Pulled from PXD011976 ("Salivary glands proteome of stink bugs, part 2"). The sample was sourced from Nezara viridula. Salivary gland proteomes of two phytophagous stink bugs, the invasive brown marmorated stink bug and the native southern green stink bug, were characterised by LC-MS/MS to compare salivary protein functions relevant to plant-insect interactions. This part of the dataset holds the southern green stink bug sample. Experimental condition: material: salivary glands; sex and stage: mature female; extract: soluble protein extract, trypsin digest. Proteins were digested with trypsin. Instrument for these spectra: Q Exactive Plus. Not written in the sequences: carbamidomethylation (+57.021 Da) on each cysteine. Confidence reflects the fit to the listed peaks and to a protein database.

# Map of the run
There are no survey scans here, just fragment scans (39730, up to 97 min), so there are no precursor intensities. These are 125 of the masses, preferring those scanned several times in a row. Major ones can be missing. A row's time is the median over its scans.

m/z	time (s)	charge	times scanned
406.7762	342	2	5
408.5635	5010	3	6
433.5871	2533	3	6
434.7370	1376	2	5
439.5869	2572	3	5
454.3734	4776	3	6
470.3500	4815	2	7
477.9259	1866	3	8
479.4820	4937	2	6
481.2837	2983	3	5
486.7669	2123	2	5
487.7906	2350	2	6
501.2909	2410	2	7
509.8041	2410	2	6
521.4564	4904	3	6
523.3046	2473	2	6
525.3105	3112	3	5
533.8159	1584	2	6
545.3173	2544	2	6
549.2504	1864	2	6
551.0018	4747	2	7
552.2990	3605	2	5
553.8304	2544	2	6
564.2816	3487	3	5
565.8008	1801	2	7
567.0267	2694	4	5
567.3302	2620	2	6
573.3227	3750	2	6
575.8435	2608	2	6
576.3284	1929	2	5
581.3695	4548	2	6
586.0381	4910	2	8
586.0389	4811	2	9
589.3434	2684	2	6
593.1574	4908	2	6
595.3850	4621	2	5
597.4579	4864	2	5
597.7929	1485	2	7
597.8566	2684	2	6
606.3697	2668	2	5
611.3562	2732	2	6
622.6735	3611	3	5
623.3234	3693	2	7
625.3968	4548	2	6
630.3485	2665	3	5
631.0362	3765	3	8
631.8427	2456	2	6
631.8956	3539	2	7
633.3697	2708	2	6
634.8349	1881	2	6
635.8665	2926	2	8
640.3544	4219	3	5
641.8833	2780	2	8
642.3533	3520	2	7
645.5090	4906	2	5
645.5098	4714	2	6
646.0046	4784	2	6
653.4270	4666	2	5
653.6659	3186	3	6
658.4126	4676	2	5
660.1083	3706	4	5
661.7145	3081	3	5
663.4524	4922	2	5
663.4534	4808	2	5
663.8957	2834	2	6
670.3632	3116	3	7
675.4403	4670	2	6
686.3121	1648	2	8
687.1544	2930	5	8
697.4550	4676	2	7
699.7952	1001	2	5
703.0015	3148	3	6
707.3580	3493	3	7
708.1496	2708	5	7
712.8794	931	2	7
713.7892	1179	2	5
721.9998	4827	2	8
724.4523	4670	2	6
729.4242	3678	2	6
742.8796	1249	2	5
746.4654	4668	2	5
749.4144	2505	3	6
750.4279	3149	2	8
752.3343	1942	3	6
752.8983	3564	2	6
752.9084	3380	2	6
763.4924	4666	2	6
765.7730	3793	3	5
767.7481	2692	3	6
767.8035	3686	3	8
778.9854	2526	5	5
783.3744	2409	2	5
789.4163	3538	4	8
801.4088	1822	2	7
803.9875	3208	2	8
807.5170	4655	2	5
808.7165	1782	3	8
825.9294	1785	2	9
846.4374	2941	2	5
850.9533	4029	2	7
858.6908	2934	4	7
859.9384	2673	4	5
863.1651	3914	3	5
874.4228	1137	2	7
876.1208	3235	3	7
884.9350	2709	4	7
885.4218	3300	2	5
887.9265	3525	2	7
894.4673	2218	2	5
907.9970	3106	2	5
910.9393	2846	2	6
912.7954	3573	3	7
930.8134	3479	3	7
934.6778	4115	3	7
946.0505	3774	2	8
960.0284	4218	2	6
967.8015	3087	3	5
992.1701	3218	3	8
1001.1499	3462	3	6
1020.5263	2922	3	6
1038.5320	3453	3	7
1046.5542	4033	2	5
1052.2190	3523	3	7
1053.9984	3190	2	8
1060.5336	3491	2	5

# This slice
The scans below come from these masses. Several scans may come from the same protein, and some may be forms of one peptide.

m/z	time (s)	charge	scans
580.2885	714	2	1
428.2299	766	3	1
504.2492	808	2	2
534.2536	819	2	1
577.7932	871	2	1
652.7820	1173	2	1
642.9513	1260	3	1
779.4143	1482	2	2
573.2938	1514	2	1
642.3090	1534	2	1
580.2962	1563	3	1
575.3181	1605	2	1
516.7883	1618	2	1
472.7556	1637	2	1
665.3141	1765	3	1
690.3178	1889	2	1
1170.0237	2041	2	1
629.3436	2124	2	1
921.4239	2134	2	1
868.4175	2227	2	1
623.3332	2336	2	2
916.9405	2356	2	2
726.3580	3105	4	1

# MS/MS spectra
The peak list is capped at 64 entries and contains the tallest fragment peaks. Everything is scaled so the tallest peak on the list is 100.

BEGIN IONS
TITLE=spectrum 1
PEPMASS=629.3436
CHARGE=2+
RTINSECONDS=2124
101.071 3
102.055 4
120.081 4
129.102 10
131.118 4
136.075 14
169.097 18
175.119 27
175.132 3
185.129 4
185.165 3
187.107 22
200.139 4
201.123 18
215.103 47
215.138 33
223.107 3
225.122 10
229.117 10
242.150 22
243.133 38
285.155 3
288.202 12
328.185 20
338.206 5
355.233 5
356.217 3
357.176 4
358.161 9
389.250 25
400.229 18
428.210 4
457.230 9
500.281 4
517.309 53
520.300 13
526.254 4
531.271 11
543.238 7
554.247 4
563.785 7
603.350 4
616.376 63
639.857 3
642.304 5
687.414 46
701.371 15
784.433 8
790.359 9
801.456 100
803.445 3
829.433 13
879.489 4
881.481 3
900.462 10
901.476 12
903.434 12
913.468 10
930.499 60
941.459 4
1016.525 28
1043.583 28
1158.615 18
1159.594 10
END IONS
Peaks accounted for: 101.071: Imm-Q, 102.055: Imm-E, 175.119: y(1), 187.107: a(2), 201.123: internal-DL-CO, 215.103: b(2), 215.138: internal-TL, 229.117: internal-DL, 285.155: internal-NAV, 288.202: y(2), 328.185: b(3), 357.176: internal-LEN, 358.161: internal-DLE, 389.250: y(3), 428.210: internal-LENA, 457.230: b(4), 500.281: y(4)-NH3, 517.309: y(4), 554.247: b(5)-NH3, 616.376: y(5), 642.304: b(6), 687.414: y(6), 784.433: y(7)-NH3, 801.456: y(7), 913.468: y(8)-NH3, 930.499: y(8), 1043.583: y(9), 1158.615: y(10)
Putative IDs:
#1 VDLENAVQTLR, probability 0.99
Apparently also in the isolation window: ELLAQGLMPQR, charge 2, m/z 628.34; its peaks: 243.133: b(2), 356.217: b(3), 400.229: y(3), 531.271: y(4), 701.371: y(6), 829.433: y(7)

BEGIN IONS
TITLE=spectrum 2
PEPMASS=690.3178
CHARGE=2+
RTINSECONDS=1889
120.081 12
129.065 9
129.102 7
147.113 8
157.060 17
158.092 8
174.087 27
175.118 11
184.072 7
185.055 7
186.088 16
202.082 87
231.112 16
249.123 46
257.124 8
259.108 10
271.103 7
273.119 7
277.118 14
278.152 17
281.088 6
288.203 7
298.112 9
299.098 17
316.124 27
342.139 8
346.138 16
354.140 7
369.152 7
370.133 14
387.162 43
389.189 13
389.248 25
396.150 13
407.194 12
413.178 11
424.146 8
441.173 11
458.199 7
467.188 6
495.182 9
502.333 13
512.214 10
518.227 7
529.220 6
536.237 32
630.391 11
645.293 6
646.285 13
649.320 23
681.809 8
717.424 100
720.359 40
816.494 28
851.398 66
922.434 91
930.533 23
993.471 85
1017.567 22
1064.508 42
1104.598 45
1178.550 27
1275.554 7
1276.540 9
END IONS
Peaks accounted for: 129.102: y(1)-H2O, 147.113: y(1), 158.092: internal-NA-CO, 174.087: a(2), 184.072: b(2)-H2O, 185.055: b(2)-NH3, 186.088: internal-NA, 202.082: b(2), 257.124: internal-NAA, 273.119: internal-SNA, 278.152: y(2), 298.112: b(3)-H2O, 299.098: b(3)-NH3, 316.124: b(3), 369.152: b(4)-H2O, 370.133: b(4)-NH3, 387.162: b(4), 407.194: y(3), 441.173: b(5)-NH3, 458.199: b(5), 512.214: b(6)-NH3, 518.227: y(4)-H2O, 536.237: y(4), 649.320: y(5), 681.809: parent-NH3++, 720.359: y(6), 851.398: y(7), 922.434: y(8), 993.471: y(9), 1064.508: y(10), 1178.550: y(11)
Putative IDs:
#1 NSNAAAMAIEEMK, probability 0.99
Apparently also in the isolation window: EFSSNVSQITLR, charge 2, m/z 690.86; its peaks: 175.118: y(1), 277.118: b(2), 288.203: y(2), 389.248: y(3), 502.333: y(4), 630.391: y(5), 717.424: y(6), 816.494: y(7), 930.533: y(8), 1017.567: y(9), 1104.598: y(10)

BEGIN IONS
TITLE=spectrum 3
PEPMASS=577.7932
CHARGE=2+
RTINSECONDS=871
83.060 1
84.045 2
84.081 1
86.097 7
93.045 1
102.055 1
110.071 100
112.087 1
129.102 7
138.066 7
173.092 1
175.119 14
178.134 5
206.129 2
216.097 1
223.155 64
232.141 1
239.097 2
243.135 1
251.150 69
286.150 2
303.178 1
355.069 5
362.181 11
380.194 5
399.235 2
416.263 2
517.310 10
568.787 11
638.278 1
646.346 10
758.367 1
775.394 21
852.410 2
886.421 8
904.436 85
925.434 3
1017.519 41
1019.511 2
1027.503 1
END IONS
Peaks accounted for: 84.045: Imm-E-H2O, 86.097: Imm-L/I, 102.055: Imm-E, 110.071: Imm-H, 112.087: Imm-R-NH3, 175.119: y(1), 223.155: a(2), 243.135: internal-LE, 251.150: b(2), 286.150: y(2)-NH3, 303.178: y(2), 362.181: b(3)-H2O, 380.194: b(3), 399.235: y(3)-NH3, 416.263: y(3), 517.310: y(4), 568.787: parent-H2O++, 638.278: b(5), 646.346: y(5), 758.367: y(6)-NH3, 775.394: y(6), 852.410: b(7), 886.421: y(7)-H2O, 904.436: y(7), 1017.519: y(8)
Putative IDs:
#1 HLEEETLQR, probability 0.99

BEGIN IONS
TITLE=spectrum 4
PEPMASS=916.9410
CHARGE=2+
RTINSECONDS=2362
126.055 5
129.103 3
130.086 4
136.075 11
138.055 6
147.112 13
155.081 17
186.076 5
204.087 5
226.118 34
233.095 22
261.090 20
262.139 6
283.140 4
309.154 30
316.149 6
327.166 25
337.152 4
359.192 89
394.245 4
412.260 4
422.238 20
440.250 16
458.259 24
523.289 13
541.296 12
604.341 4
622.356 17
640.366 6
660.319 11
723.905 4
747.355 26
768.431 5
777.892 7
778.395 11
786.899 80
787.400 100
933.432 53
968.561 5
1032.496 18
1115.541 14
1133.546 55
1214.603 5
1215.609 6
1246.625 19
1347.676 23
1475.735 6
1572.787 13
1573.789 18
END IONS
Peaks accounted for: 129.103: y(1)-H2O, 130.086: y(1)-NH3, 147.112: y(1), 155.081: internal-PG, 226.118: internal-PGA, 233.095: a(2), 261.090: b(2), 262.139: y(2), 327.166: internal-PGAT, 359.192: y(3), 440.250: y(4)-H2O, 458.259: y(4), 541.296: internal-PGATIT, 660.319: y(6), 747.355: y(7), 777.892: y(15)-H2O++, 778.395: y(15)-H2O++ isotope, 786.899: y(15)++, 787.400: y(15)++ isotope, 933.432: y(8), 1032.496: y(9), 1115.541: y(10)-H2O, 1133.546: y(10), 1246.625: y(11), 1347.676: y(12), 1475.735: y(14), 1572.787: y(15), 1573.789: y(15) isotope
Putative IDs:
#1 MEPGATITVWSSDVPDK, probability 0.99

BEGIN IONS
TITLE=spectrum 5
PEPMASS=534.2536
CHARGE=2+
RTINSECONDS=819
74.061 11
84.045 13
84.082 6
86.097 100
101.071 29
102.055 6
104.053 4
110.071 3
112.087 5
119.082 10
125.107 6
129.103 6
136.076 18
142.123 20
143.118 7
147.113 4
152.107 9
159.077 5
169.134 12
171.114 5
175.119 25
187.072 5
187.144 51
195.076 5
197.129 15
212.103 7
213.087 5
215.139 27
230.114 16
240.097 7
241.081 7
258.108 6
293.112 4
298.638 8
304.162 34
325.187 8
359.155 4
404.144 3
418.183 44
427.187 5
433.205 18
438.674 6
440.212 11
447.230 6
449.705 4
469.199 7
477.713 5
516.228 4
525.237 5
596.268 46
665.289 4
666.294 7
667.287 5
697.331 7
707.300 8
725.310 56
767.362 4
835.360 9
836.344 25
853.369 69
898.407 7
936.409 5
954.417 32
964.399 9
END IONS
Peaks accounted for: 74.061: Imm-T, 84.045: Imm-E-H2O, 86.097: Imm-L/I, 101.071: Imm-Q, 102.055: Imm-E, 112.087: Imm-R-NH3, 136.076: Imm-Y, 175.119: y(1), 187.144: a(2), 197.129: b(2)-H2O, 212.103: internal-TQ-H2O, 215.139: b(2), 230.114: internal-TQ, 240.097: internal-QE-H2O, 258.108: internal-QE, 293.112: internal-EY, 298.638: y(4)++, 304.162: y(2), 325.187: b(3)-H2O, 359.155: internal-TQE, 418.183: y(6)-H2O++, 427.187: y(6)++, 433.205: y(3), 469.199: y(7)-NH3++, 477.713: y(7)++, 596.268: y(4), 707.300: y(5)-H2O, 725.310: y(5), 835.360: y(6)-H2O, 836.344: y(6)-NH3, 853.369: y(6), 936.409: y(7)-H2O, 954.417: y(7)
Putative IDs:
#1 LTQEYEER, probability 0.99

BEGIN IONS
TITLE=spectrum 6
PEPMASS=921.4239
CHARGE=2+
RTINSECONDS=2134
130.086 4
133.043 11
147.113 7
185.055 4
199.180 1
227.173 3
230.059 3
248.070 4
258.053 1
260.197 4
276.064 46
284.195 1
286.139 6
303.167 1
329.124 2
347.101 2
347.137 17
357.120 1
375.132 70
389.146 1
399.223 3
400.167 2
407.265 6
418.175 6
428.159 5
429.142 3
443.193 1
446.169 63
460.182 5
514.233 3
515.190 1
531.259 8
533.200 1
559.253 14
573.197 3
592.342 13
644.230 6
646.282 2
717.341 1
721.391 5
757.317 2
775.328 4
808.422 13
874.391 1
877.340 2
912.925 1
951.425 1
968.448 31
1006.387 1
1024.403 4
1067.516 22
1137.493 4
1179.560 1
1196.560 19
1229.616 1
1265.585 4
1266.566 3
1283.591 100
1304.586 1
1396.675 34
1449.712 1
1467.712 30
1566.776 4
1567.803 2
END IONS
Peaks accounted for: 130.086: y(1)-NH3, 133.043: a(1), 147.113: y(1), 248.070: a(2), 258.053: b(2)-H2O, 260.197: y(2), 276.064: b(2), 284.195: internal-VAI, 286.139: internal-DVA, 347.137: a(3), 357.120: b(3)-H2O, 375.132: b(3), 389.146: internal-EVC, 399.223: internal-DVAI, 407.265: y(3), 418.175: a(4), 428.159: b(4)-H2O, 446.169: b(4), 531.259: a(5), 559.253: b(5), 592.342: y(5), 646.282: b(6), 721.391: y(6), 757.317: b(7)-H2O, 775.328: b(7), 808.422: y(7), 874.391: b(8), 951.425: y(8)-NH3, 968.448: y(8), 1067.516: y(9), 1196.560: y(10), 1265.585: y(11)-H2O, 1266.566: y(11)-NH3, 1283.591: y(11), 1396.675: y(12), 1449.712: y(13)-H2O, 1467.712: y(13), 1566.776: y(14)
Putative IDs:
#1 CDVAISEVCSEGQFIK, probability 0.99

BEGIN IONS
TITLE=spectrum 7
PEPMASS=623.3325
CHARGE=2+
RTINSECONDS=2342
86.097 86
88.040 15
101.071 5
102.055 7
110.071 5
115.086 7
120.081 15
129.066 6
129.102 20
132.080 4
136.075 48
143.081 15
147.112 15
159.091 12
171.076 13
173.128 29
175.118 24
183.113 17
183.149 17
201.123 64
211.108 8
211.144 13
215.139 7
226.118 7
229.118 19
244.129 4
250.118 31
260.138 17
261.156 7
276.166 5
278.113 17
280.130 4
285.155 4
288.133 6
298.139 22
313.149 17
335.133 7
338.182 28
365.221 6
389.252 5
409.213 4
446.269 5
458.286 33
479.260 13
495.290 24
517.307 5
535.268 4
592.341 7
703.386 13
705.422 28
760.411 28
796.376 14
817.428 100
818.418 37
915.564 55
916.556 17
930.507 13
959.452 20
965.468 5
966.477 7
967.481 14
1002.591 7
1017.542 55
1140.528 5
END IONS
Peaks accounted for: 86.097: Imm-L/I, 101.071: Imm-Q, 102.055: a(1), 159.091: Imm-W, 175.118: y(1), 201.123: a(2), 211.108: b(2)-H2O, 215.139: internal-LT, 229.118: b(2), 276.166: y(2), 298.139: b(3)-H2O, 389.252: y(3), 409.213: y(7)++, 517.307: y(4), 703.386: y(5), 760.411: y(6), 817.428: y(7), 930.507: y(8), 1017.542: y(9)
Putative IDs:
#1 EVSLGGWQLTR, probability 0.99

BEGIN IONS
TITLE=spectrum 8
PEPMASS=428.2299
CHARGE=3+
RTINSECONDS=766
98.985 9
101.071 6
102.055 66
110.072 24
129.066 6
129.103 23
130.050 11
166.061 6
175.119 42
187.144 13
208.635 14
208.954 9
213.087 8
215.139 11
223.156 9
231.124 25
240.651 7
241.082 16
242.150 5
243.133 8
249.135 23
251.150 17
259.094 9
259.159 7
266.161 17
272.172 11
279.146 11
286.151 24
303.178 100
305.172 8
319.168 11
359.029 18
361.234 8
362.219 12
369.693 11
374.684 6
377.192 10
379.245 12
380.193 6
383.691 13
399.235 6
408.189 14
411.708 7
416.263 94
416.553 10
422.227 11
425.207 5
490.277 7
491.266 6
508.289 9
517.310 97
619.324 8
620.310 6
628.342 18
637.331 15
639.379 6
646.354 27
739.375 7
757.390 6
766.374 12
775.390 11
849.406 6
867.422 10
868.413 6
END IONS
Against scan 3, this peptide measures about 128.10 Da heavier. Recurring here: scan 3's y(1), y(2), y(3), y(4), y(5) and y(6). Shifted by that mass: that scan's b(2) to 379.245 (b(3) here), b(3) to 508.289 (b(4) here), b(5) to 766.374 (b(6) here).
Peaks accounted for: 101.071: Imm-Q, 102.055: Imm-E, 110.072: Imm-H, 175.119: y(1), 187.144: internal-TL-CO, 208.635: y(3)++, 215.139: internal-TL, 223.156: internal-HL-CO, 241.082: internal-EE-H2O, 242.150: internal-LQ, 243.133: internal-LE, 249.135: b(2)-NH3, 251.150: internal-HL, 259.094: internal-EE, 259.159: y(4)++, 266.161: b(2), 286.151: y(2)-NH3, 303.178: y(2), 319.168: b(5)++, 361.234: b(3)-H2O, 362.219: b(3)-NH3, 374.684: b(6)-H2O++, 379.245: b(3), 380.193: internal-HLE, 383.691: b(6)++, 399.235: y(3)-NH3, 416.263: y(3), 422.227: parent-H2O+++, 425.207: b(7)-H2O++, 490.277: b(4)-H2O, 491.266: b(4)-NH3, 508.289: b(4), 517.310: y(4), 619.324: b(5)-H2O, 620.310: b(5)-NH3, 628.342: y(5)-H2O, 637.331: b(5), 646.354: y(5), 757.390: y(6)-H2O, 766.374: b(6), 775.390: y(6), 849.406: b(7)-H2O, 867.422: b(7)
Putative IDs:
#1 KHLEEETLQR, probability 0.99

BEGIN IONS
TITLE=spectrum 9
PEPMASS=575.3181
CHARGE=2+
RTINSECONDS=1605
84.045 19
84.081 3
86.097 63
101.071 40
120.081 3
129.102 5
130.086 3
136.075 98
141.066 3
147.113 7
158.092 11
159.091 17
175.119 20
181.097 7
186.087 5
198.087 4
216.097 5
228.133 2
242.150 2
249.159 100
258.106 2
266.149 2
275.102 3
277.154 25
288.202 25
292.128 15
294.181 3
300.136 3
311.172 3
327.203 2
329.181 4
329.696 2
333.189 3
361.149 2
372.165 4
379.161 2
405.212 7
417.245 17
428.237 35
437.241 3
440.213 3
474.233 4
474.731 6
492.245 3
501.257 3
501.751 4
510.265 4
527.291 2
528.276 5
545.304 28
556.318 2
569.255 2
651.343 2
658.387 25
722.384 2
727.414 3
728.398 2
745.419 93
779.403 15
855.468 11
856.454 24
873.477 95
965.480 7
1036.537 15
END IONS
Peaks accounted for: 84.045: Imm-E-H2O, 86.097: Imm-L/I, 101.071: Imm-Q, 136.075: Imm-Y, 158.092: y(1)-NH3, 175.119: y(1), 198.087: internal-QS-H2O, 216.097: internal-QS, 242.150: internal-LQ, 249.159: a(2), 258.106: internal-QE, 277.154: b(2), 288.202: y(2), 292.128: internal-YQ, 311.172: internal-QSL-H2O, 329.181: internal-QSL, 329.696: y(5)++, 361.149: internal-YQS-H2O, 379.161: internal-YQS, 405.212: b(3), 417.245: y(3), 428.237: y(7)-H2O++, 437.241: y(7)++, 474.233: b(4)-H2O, 492.245: b(4), 510.265: y(8)-NH3++, 527.291: y(4)-H2O, 528.276: y(4)-NH3, 545.304: y(4), 658.387: y(5), 727.414: y(6)-H2O, 728.398: y(6)-NH3, 745.419: y(6), 855.468: y(7)-H2O, 856.454: y(7)-NH3, 873.477: y(7), 1036.537: y(8)
Putative IDs:
#1 LYQSLQEIR, probability 0.99

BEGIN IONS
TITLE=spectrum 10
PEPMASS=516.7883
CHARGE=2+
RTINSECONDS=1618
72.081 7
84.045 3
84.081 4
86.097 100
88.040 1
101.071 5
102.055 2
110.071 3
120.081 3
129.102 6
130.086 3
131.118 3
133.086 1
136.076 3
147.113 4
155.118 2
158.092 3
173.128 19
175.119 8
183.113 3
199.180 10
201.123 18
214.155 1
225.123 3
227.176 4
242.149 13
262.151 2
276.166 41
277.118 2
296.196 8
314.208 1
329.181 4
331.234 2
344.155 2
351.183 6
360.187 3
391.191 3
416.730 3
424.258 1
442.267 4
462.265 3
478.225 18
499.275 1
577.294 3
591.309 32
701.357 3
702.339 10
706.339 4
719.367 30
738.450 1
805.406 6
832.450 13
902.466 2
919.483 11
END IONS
Peaks accounted for: 84.045: Imm-Q-NH3, 86.097: Imm-L/I, 88.040: Imm-D, 101.071: Imm-Q, 158.092: y(1)-NH3, 173.128: a(2), 175.119: y(1), 183.113: b(2)-H2O, 201.123: b(2), 214.155: internal-IQ-CO, 242.149: internal-IQ, 276.166: y(2), 296.196: b(3)-H2O, 314.208: b(3), 329.181: internal-SIQ, 351.183: y(6)-H2O++, 360.187: y(6)++, 391.191: y(3), 416.730: y(7)++, 424.258: b(4)-H2O, 442.267: b(4), 478.225: y(4), 591.309: y(5), 701.357: y(6)-H2O, 702.339: y(6)-NH3, 719.367: y(6), 832.450: y(7), 919.483: y(8)
Putative IDs:
#1 LSIQLSDTR, probability 0.99

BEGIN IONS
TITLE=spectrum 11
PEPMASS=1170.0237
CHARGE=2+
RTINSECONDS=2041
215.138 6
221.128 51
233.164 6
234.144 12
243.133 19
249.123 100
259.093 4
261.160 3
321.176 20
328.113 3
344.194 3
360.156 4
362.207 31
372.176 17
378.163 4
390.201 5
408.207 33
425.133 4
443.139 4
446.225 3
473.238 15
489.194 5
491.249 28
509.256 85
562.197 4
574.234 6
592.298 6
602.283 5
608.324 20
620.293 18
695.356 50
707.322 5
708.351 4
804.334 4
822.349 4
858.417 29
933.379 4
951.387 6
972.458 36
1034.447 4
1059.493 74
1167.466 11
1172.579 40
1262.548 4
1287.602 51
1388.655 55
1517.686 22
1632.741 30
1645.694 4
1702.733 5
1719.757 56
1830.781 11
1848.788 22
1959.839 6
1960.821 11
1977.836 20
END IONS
Peaks accounted for: 215.138: internal-IE-CO, 221.128: a(2), 233.164: internal-FI-CO, 234.144: y(2), 243.133: internal-IE, 249.123: b(2), 259.093: internal-EE, 261.160: internal-FI, 321.176: y(3), 344.194: b(3)-H2O, 362.207: b(3), 372.176: internal-IEE, 390.201: y(4)-H2O, 408.207: y(4), 473.238: b(4)-H2O, 491.249: b(4), 509.256: y(5), 592.298: a(5), 602.283: b(5)-H2O, 608.324: y(6), 620.293: b(5), 695.356: y(7), 707.322: b(6), 804.334: b(7)-H2O, 822.349: b(7), 858.417: y(8), 933.379: b(8)-H2O, 951.387: b(8), 972.458: y(9), 1059.493: y(10), 1167.466: b(10), 1172.579: y(11), 1262.548: b(11)-H2O, 1287.602: y(12), 1388.655: y(13), 1517.686: y(14), 1702.733: y(16)-NH3, 1719.757: y(16), 1830.781: b(16), 1848.788: y(17), 1959.839: y(18)-H2O, 1960.821: y(18)-NH3, 1977.836: y(18)
Putative IDs:
#1 TFIEESDETDLSNYSVTSSSK, probability 0.99

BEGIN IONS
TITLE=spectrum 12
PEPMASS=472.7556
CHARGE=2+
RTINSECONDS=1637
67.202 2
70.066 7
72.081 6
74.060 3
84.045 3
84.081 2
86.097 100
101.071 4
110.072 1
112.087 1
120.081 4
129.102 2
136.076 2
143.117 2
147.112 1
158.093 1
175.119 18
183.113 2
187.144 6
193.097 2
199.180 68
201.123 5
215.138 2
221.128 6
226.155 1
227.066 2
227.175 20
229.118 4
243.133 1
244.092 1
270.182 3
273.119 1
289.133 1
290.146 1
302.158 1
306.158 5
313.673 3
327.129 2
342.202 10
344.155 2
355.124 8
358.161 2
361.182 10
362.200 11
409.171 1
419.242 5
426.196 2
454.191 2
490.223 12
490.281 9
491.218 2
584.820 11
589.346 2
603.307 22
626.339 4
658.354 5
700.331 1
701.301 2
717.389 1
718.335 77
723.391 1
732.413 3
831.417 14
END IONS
Peaks accounted for: 84.045: Imm-E-H2O, 86.097: Imm-L/I, 112.087: Imm-R-NH3, 158.093: y(1)-NH3, 175.119: y(1), 199.180: a(2), 201.123: internal-LD-CO, 215.138: internal-LE-CO, 227.175: b(2), 229.118: internal-LD, 243.133: internal-LE, 273.119: y(2)-NH3, 290.146: y(2), 302.158: y(5)++, 342.202: b(3), 344.155: y(3)-NH3, 358.161: internal-DLE, 361.182: y(3), 490.223: y(4), 603.307: y(5), 700.331: y(6)-H2O, 718.335: y(6), 831.417: y(7)
Putative IDs:
#1 LLDLEADR, probability 0.99

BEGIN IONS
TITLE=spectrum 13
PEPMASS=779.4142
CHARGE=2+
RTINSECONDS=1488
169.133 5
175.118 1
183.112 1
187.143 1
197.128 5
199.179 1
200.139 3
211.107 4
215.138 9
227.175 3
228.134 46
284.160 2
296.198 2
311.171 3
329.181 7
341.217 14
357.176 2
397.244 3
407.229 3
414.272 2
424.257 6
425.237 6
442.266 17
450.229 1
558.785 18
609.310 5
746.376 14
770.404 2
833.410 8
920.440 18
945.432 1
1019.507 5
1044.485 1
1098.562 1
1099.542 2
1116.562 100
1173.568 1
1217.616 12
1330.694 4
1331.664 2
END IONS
Peaks accounted for: 169.133: internal-PV-CO, 175.118: y(1), 187.143: internal-IT-CO, 197.128: internal-PV, 200.139: a(2), 211.107: b(2)-NH3, 215.138: internal-IT, 228.134: b(2), 284.160: internal-PVS, 311.171: internal-NIT-H2O, 329.181: internal-NIT, 341.217: b(3), 414.272: a(4), 424.257: b(4)-H2O, 425.237: b(4)-NH3, 442.266: b(4), 450.229: y(4), 558.785: y(11)++, 609.310: y(12)++, 746.376: y(7), 770.404: parent-H2O++, 833.410: y(8), 920.440: y(9), 1019.507: y(10), 1098.562: y(11)-H2O, 1099.542: y(11)-NH3, 1116.562: y(11), 1217.616: y(12), 1330.694: y(13)
Putative IDs:
#1 LNITPVSSPAQTSSR, probability 0.99

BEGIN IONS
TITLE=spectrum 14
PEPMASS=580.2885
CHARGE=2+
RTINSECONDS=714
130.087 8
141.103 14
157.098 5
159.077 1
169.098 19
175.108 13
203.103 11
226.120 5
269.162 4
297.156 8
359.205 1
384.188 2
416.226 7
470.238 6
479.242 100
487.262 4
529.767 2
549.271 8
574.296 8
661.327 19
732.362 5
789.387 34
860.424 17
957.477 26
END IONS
Peaks accounted for: 141.103: internal-PA-CO, 159.077: internal-AS, 169.098: internal-PA, 175.108: a(2), 203.103: b(2), 226.120: internal-PAG, 297.156: internal-PAGA, 359.205: y(3), 384.188: internal-PAGAS, 416.226: y(4), 470.238: y(5)-NH3, 479.242: y(11)++, 487.262: y(5), 529.767: y(12)++, 574.296: y(6), 661.327: y(7), 732.362: y(8), 789.387: y(9), 860.424: y(10), 957.477: y(11)
Putative IDs:
#1 TTPAGASSAGPSR, probability 0.99

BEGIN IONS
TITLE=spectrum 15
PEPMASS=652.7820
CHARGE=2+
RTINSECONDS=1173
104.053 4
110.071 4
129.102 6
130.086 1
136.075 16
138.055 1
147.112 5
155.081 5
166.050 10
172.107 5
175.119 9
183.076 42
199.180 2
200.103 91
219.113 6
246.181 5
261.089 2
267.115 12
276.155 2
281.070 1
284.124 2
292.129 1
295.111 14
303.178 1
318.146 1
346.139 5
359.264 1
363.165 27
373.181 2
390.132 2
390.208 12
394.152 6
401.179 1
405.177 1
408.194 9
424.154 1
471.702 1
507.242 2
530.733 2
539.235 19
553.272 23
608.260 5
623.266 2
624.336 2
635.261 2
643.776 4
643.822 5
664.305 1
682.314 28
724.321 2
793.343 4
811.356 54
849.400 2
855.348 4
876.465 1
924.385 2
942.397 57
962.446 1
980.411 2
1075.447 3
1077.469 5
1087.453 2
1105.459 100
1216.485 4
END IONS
Peaks accounted for: 104.053: Imm-M, 136.075: Imm-Y, 172.107: a(2), 175.119: y(1), 183.076: b(2)-NH3, 200.103: b(2), 261.089: internal-ME, 267.115: internal-YM-CO, 292.129: internal-QY, 295.111: internal-YM, 303.178: y(2), 346.139: b(3)-NH3, 363.165: b(3), 373.181: y(3)-NH3, 390.132: internal-MEE, 390.208: y(3), 424.154: internal-YME, 471.702: y(7)++, 553.272: y(4), 608.260: y(9)-H2O++, 643.776: parent-H2O++, 664.305: y(5)-H2O, 682.314: y(5), 793.343: y(6)-H2O, 811.356: y(6), 924.385: y(7)-H2O, 942.397: y(7), 1087.453: y(8)-H2O, 1105.459: y(8), 1216.485: y(9)-NH3
Putative IDs:
#1 AQYMEEYSQR, probability 0.99

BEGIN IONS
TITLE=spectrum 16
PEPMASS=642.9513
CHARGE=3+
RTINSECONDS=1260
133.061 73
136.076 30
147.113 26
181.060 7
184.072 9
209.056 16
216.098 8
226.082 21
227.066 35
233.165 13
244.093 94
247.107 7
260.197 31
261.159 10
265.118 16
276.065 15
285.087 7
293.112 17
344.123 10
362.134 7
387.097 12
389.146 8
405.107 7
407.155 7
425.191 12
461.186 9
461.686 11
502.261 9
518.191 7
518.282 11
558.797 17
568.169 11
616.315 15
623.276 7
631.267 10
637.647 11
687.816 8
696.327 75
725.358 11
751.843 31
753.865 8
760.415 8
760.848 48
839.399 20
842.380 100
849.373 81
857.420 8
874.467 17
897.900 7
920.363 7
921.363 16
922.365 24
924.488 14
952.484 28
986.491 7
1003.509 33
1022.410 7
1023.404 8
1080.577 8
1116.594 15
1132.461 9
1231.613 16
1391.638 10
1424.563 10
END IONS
Peaks accounted for: 136.076: Imm-Y, 147.113: y(1), 216.098: a(2), 226.082: b(2)-H2O, 227.066: b(2)-NH3, 244.093: b(2), 260.197: y(2), 265.118: internal-YE-CO, 276.065: internal-CD, 293.112: internal-YE, 387.097: internal-ECD-H2O, 389.146: b(3)-H2O, 405.107: internal-ECD, 407.155: b(3), 502.261: y(8)++, 518.191: b(4)-H2O, 518.282: y(4), 558.797: y(9)++, 568.169: internal-YECD, 616.315: y(10)++, 687.816: y(11)-NH3++, 696.327: y(11)++, 751.843: y(12)-H2O++, 760.415: y(6), 760.848: y(12)++, 842.380: y(13)++, 874.467: y(7), 897.900: y(14)-NH3++, 1003.509: y(8), 1116.594: y(9), 1231.613: y(10), 1391.638: y(11)
Putative IDs:
#1 DQYECDIENNKEEIK, probability 0.99
Apparently also in the isolation window: QVRPEDNLKPEGDFER, charge 3, m/z 643.65; its peaks: 623.276: y(5), 725.358: b(6), 839.399: b(7), 849.373: y(7), 952.484: b(8), 1080.577: b(9)

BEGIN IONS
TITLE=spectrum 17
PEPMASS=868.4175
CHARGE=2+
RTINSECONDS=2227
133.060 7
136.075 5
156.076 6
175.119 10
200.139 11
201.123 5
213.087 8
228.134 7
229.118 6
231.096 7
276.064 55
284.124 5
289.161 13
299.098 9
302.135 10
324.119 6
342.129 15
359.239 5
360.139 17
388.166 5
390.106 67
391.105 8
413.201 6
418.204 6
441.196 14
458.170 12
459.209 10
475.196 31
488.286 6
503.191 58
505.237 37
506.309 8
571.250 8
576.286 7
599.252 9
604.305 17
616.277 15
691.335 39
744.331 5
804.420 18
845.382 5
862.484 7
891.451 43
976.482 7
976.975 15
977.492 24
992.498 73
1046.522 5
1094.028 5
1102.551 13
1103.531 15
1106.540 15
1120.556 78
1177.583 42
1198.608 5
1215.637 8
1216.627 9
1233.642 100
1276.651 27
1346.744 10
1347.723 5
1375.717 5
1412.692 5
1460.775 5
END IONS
Peaks accounted for: 175.119: y(1), 200.139: internal-NI-CO, 201.123: internal-SL, 228.134: internal-NI, 276.064: b(2), 289.161: y(2), 388.166: internal-CNI, 390.106: b(3), 418.204: y(3), 475.196: a(4), 503.191: b(4), 505.237: y(4), 599.252: b(5)-NH3, 604.305: y(5), 616.277: b(5), 691.335: y(6), 744.331: b(6), 804.420: y(7), 845.382: b(7), 891.451: y(8), 992.498: y(9), 1102.551: y(10)-H2O, 1103.531: y(10)-NH3, 1120.556: y(10), 1215.637: y(11)-H2O, 1233.642: y(11), 1460.775: y(13)
Putative IDs:
#1 DCNILQTSLSVSENR, probability 0.99

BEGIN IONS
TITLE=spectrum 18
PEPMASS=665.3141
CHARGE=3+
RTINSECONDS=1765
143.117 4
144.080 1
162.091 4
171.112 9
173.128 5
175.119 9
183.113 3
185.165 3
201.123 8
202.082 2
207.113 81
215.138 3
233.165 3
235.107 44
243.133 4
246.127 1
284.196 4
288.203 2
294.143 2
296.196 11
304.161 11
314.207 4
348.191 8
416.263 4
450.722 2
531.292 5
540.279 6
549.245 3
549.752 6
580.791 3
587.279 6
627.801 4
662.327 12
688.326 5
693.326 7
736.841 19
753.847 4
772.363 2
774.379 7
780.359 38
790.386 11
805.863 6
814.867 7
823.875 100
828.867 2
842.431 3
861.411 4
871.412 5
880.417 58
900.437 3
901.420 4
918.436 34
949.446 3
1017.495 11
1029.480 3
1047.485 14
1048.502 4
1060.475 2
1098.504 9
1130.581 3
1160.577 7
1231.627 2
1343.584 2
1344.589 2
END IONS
Peaks accounted for: 175.119: y(1), 207.113: a(2), 235.107: b(2), 294.143: y(5)++, 304.161: y(2), 348.191: b(3), 549.752: y(10)++, 587.279: y(5), 627.801: y(11)++, 688.326: y(6), 693.326: y(12)++, 736.841: y(13)++, 772.363: b(15)-H2O++, 780.359: y(14)++, 814.867: y(15)-H2O++, 823.875: y(15)++, 871.412: y(16)-H2O++, 880.417: y(16)++, 1098.504: y(10)
Putative IDs:
#1 SFLSSSMRPPSETPGEER, probability 0.99
Apparently also in the isolation window: VTIVGSPESQWK, charge 2, m/z 665.85; its peaks: 201.123: b(2), 314.207: b(3), 774.379: y(6), 861.411: y(7), 918.436: y(8), 1017.495: y(9), 1130.581: y(10), 1231.627: y(11)

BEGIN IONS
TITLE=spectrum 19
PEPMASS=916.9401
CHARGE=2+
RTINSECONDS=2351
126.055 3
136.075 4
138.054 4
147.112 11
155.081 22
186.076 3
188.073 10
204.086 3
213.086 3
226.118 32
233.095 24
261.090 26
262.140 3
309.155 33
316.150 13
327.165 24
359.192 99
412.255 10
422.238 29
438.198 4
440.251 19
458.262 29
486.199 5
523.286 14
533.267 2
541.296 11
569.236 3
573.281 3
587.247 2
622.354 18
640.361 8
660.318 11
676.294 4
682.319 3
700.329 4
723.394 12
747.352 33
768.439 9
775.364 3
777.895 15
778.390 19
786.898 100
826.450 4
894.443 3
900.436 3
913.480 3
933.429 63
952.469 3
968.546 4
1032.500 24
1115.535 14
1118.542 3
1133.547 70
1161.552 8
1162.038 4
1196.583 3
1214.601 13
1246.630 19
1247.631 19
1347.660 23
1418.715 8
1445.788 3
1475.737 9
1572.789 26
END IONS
The same precursor as scan 4 and at about the same time. The peaks in common include scan 4's y(7), y(8), y(9), y(10), y(11), y(14), y(15) and y(15)++.
Peaks accounted for: 147.112: y(1), 155.081: internal-PG, 213.086: internal-PD, 226.118: internal-PGA, 233.095: a(2), 261.090: b(2), 262.140: y(2), 327.165: internal-PGAT, 359.192: y(3), 440.251: y(4)-H2O, 458.262: y(4), 486.199: b(5), 541.296: internal-PGATIT, 569.236: b(6)-H2O, 573.281: y(5), 587.247: b(6), 660.318: y(6), 682.319: b(7)-H2O, 700.329: b(7), 747.352: y(7), 777.895: y(15)-H2O++, 778.390: y(15)-NH3++, 786.898: y(15)++, 933.429: y(8), 1032.500: y(9), 1115.535: y(10)-H2O, 1133.547: y(10), 1246.630: y(11), 1247.631: y(11) isotope, 1418.715: y(13), 1475.737: y(14), 1572.789: y(15)
Putative IDs:
#1 MEPGATITVWSSDVPDK, probability 0.99

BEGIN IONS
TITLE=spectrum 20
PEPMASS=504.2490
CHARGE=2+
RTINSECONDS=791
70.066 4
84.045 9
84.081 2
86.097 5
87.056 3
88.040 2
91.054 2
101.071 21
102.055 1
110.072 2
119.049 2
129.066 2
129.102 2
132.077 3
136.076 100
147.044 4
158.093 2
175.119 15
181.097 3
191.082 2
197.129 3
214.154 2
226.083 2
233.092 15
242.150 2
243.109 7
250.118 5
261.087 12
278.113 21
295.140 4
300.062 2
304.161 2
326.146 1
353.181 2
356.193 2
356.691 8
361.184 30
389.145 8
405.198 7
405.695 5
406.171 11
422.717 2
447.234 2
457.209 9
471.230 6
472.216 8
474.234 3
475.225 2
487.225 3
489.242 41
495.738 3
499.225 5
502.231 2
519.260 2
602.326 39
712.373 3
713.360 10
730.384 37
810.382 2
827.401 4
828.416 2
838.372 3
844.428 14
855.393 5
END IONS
Peaks accounted for: 84.045: Imm-E-H2O, 86.097: Imm-L/I, 87.056: Imm-N, 101.071: Imm-Q, 102.055: Imm-E, 136.076: Imm-Y, 158.093: y(1)-NH3, 175.119: y(1), 214.154: internal-QL-CO, 242.150: internal-QL, 243.109: internal-NQ, 250.118: a(2), 261.087: b(2)-NH3, 278.113: b(2), 304.161: y(2), 356.193: internal-NQL, 356.691: y(6)-H2O++, 361.184: y(3), 389.145: b(3)-NH3, 406.171: b(3), 422.717: y(7)++, 471.230: y(4)-H2O, 472.216: y(4)-NH3, 489.242: y(4), 495.738: parent-NH3++, 502.231: b(4)-NH3, 519.260: b(4), 602.326: y(5), 712.373: y(6)-H2O, 713.360: y(6)-NH3, 730.384: y(6), 827.401: y(7)-NH3, 844.428: y(7)
Putative IDs:
#1 YNQLQGER, probability 0.99

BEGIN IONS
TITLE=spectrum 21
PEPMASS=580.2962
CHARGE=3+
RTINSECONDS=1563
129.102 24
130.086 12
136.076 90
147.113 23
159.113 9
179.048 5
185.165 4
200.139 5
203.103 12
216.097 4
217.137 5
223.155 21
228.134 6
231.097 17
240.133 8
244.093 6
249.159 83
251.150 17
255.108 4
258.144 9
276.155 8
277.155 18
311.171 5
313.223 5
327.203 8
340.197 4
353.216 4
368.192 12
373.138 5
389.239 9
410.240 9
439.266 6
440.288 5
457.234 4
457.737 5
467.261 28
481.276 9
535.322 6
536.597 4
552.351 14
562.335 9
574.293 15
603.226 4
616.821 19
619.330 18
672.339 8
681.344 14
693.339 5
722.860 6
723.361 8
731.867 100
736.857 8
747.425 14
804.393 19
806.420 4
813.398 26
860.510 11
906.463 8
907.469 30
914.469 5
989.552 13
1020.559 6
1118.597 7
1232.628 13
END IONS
Peaks accounted for: 129.102: y(1)-H2O, 130.086: y(1)-NH3, 136.076: Imm-Y, 147.113: y(1), 203.103: internal-TE-CO, 216.097: internal-EN-CO, 231.097: internal-TE, 244.093: internal-EN, 249.159: a(2), 258.144: y(2)-H2O, 276.155: y(2), 277.155: b(2), 373.138: internal-ENE, 389.239: y(3), 574.293: parent-H2O+++, 616.821: y(10)++, 619.330: y(5), 672.339: y(11)-H2O++, 681.344: y(11)++, 722.860: y(12)-H2O++, 723.361: b(12)-H2O++, 731.867: y(12)++, 747.425: y(6), 804.393: y(13)-H2O++, 813.398: y(13)++, 860.510: y(7), 989.552: y(8), 1118.597: y(9), 1232.628: y(10)
Putative IDs:
#1 LYTENEELKTELEK, probability 0.99

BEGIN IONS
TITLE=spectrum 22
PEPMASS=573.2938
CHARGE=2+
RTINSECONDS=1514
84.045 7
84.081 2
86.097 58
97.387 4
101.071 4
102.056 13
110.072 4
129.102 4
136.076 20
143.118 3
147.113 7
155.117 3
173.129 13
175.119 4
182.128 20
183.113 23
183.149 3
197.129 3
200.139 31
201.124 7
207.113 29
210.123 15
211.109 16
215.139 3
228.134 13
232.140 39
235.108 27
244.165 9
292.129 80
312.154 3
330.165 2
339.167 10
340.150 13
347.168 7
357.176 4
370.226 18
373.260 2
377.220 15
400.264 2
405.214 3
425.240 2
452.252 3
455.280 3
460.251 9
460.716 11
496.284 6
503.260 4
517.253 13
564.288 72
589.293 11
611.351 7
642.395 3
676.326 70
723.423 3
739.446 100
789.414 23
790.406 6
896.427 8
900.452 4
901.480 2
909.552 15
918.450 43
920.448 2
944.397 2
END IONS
Peaks accounted for: 84.045: Imm-E-H2O, 86.097: Imm-L/I, 101.071: a(1), 102.056: Imm-E, 173.129: internal-IS-CO, 175.119: y(1), 183.113: internal-IS-H2O, 200.139: a(2), 201.124: internal-IS, 210.123: b(2)-H2O, 211.109: b(2)-NH3, 228.134: b(2), 232.140: y(2), 312.154: internal-EIS-H2O, 330.165: internal-EIS, 339.167: b(3)-H2O, 340.150: b(3)-NH3, 347.168: y(3), 357.176: b(3), 452.252: b(4)-H2O, 460.251: y(4), 564.288: parent-H2O++, 589.293: y(5), 676.326: y(6), 789.414: y(7), 896.427: b(8)-H2O, 918.450: y(8)
Putative IDs:
#1 QVEISELDGR, probability 0.99
Apparently also in the isolation window: AYGLPIERPK, charge 2, m/z 572.33; its peaks: 147.113: y(1), 235.108: b(2), 244.165: y(2), 292.129: b(3), 400.264: y(3), 405.214: b(4), 642.395: y(5), 739.446: y(6), 909.552: y(8)

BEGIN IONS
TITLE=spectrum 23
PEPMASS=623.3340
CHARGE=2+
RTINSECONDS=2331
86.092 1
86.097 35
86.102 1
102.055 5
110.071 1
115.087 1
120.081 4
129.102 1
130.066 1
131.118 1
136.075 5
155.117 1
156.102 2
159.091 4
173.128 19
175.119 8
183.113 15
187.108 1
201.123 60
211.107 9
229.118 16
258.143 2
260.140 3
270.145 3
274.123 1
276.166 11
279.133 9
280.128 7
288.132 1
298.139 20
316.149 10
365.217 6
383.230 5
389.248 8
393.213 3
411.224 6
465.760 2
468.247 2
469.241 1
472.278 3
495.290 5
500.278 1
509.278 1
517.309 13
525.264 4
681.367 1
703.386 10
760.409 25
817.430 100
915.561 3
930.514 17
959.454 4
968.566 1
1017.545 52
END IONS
The same precursor as scan 7 and at about the same time. The peaks in common include that scan's y(2), y(3), y(4), y(5), y(6), y(7), y(8) and y(9).
Peaks accounted for: 86.097: Imm-L/I, 102.055: a(1), 159.091: Imm-W, 175.119: y(1), 187.108: internal-VS, 201.123: a(2), 211.107: b(2)-H2O, 229.118: b(2), 258.143: internal-SLG, 276.166: y(2), 298.139: b(3)-H2O, 316.149: b(3), 389.248: y(3), 411.224: b(4)-H2O, 465.760: y(8)++, 468.247: b(5)-H2O, 500.278: y(4)-NH3, 509.278: y(9)++, 517.309: y(4), 525.264: b(6)-H2O, 703.386: y(5), 760.409: y(6), 817.430: y(7), 930.514: y(8), 1017.545: y(9)
Putative IDs:
#1 EVSLGGWQLTR, probability 0.99

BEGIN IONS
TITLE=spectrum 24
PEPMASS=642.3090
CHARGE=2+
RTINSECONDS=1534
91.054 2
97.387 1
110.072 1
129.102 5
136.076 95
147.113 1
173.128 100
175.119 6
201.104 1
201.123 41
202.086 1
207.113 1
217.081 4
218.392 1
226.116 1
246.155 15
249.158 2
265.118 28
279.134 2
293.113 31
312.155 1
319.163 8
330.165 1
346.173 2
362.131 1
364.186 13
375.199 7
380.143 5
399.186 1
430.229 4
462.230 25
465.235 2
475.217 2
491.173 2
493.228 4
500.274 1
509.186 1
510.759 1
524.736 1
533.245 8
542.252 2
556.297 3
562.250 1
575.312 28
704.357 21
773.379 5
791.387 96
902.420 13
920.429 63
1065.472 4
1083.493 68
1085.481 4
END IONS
Peaks accounted for: 136.076: Imm-Y, 173.128: a(2), 175.119: y(1), 201.123: b(2), 217.081: internal-ES, 246.155: y(2), 265.118: internal-YE-CO, 293.113: internal-YE, 312.155: internal-SEL-H2O, 330.165: internal-SEL, 346.173: b(3)-H2O, 364.186: b(3), 375.199: y(3), 380.143: internal-YES, 462.230: y(4), 465.235: a(4), 475.217: b(4)-H2O, 493.228: b(4), 509.186: internal-YESE, 533.245: y(9)-H2O++, 542.252: y(9)++, 562.250: b(5)-H2O, 575.312: y(5), 704.357: y(6), 773.379: y(7)-H2O, 791.387: y(7), 902.420: y(8)-H2O, 920.429: y(8), 1083.493: y(9)
Putative IDs:
#1 SLYESELSEAR, probability 0.99

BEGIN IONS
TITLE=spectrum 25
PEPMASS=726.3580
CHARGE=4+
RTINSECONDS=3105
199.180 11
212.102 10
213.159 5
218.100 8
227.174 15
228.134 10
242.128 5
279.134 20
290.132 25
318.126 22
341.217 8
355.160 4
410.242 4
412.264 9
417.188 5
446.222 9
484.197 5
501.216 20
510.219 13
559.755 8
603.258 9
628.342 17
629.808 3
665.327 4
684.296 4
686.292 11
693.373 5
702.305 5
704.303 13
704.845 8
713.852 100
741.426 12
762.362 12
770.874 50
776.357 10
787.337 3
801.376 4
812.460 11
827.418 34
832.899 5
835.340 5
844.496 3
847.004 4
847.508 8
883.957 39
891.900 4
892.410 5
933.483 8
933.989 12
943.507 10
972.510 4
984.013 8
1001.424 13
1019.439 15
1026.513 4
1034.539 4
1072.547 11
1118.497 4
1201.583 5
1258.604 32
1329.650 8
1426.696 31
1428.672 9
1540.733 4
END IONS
Peaks accounted for: 199.180: internal-LL-CO, 212.102: internal-NP, 213.159: internal-VL, 227.174: internal-LL, 228.134: internal-LN, 290.132: a(2), 318.126: b(2), 341.217: internal-LLN, 355.160: internal-PAGE, 412.264: y(3), 417.188: b(3), 603.258: b(5), 628.342: y(5), 629.808: y(11)++, 665.327: y(12)++, 686.292: b(6)-H2O, 704.303: b(6), 704.845: y(13)-H2O++, 713.852: y(13)++, 741.426: y(6), 762.362: y(14)-NH3++, 770.874: y(14)++, 812.460: y(7), 827.418: y(15)++, 835.340: b(7), 883.957: y(16)++, 933.483: y(17)++, 933.989: y(17)++ isotope, 943.507: y(8), 984.013: y(18)++, 1019.439: b(9)-H2O, 1034.539: y(19)++, 1072.547: y(9), 1118.497: b(10)-H2O, 1201.583: y(10), 1258.604: y(11), 1329.650: y(12), 1426.696: y(13), 1540.733: y(14)
Putative IDs:
#1 WMVADTMTTVLLNPAGEEMAISEHKK, probability 0.99

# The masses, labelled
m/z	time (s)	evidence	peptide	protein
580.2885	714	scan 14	TTPAGASSAGPSR	Lamin Dm0 (A0A9P0ECP2)
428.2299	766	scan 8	KHLEEETLQR	Lamin Dm0 (A0A9P0ECP2)
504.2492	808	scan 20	YNQLQGER	Lamin Dm0 (A0A9P0ECP2)
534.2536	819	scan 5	LTQEYEER	Lamin Dm0 (A0A9P0ECP2)
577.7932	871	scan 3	HLEEETLQR	Lamin Dm0 (A0A9P0ECP2)
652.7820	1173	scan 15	AQYMEEYSQR	Lamin Dm0 (A0A9P0ECP2)
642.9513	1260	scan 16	DQYECDIENNKEEIK	Lamin Dm0 (A0A9P0ECP2)
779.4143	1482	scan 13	LNITPVSSPAQTSSR	Lamin Dm0 (A0A9P0ECP2)
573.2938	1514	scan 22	QVEISELDGR	Lamin Dm0 (A0A9P0ECP2)
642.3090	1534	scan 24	SLYESELSEAR	Lamin Dm0 (A0A9P0ECP2)
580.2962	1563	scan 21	LYTENEELKTELEK	Lamin Dm0 (A0A9P0ECP2)
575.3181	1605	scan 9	LYQSLQEIR	Lamin Dm0 (A0A9P0ECP2)
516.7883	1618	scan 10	LSIQLSDTR	Lamin Dm0 (A0A9P0ECP2)
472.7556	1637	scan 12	LLDLEADR	Lamin Dm0 (A0A9P0ECP2)
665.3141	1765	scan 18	SFLSSSMRPPSETPGEER	Lamin Dm0 (A0A9P0ECP2)
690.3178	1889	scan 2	NSNAAAMAIEEMK	Lamin Dm0 (A0A9P0ECP2)
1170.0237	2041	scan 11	TFIEESDETDLSNYSVTSSSK	Lamin Dm0 (A0A9P0ECP2)
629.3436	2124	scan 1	VDLENAVQTLR	Lamin Dm0 (A0A9P0ECP2)
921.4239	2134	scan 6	CDVAISEVCSEGQFIK	Lamin Dm0 (A0A9P0ECP2)
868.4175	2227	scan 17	DCNILQTSLSVSENR	Lamin Dm0 (A0A9P0ECP2)
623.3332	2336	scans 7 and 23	EVSLGGWQLTR	Lamin Dm0 (A0A9P0ECP2)
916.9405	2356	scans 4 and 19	MEPGATITVWSSDVPDK	Lamin Dm0 (A0A9P0ECP2)
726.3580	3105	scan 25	WMVADTMTTVLLNPAGEEMAISEHKK	Lamin Dm0 (A0A9P0ECP2)

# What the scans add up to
- Scans 1, 2, 3, 4, 5, 6, 7, 8, 9, 10, 11, 12, 13, 14, 15, 16, 17, 18, 19, 20, 21, 22, 23, 24 and 25: 23 peptides of Lamin Dm0 (NEZAVI_LOCUS4859, A0A9P0ECP2). These scans cover residues 9-21, 98-108, 128-141, 145-159, 167-174, 191-220, 242-283, 300-312, 325-332, 351-360, 406-420, 430-466, 474-484, 501-517, 532-557 and 578-595 of its 599 residues.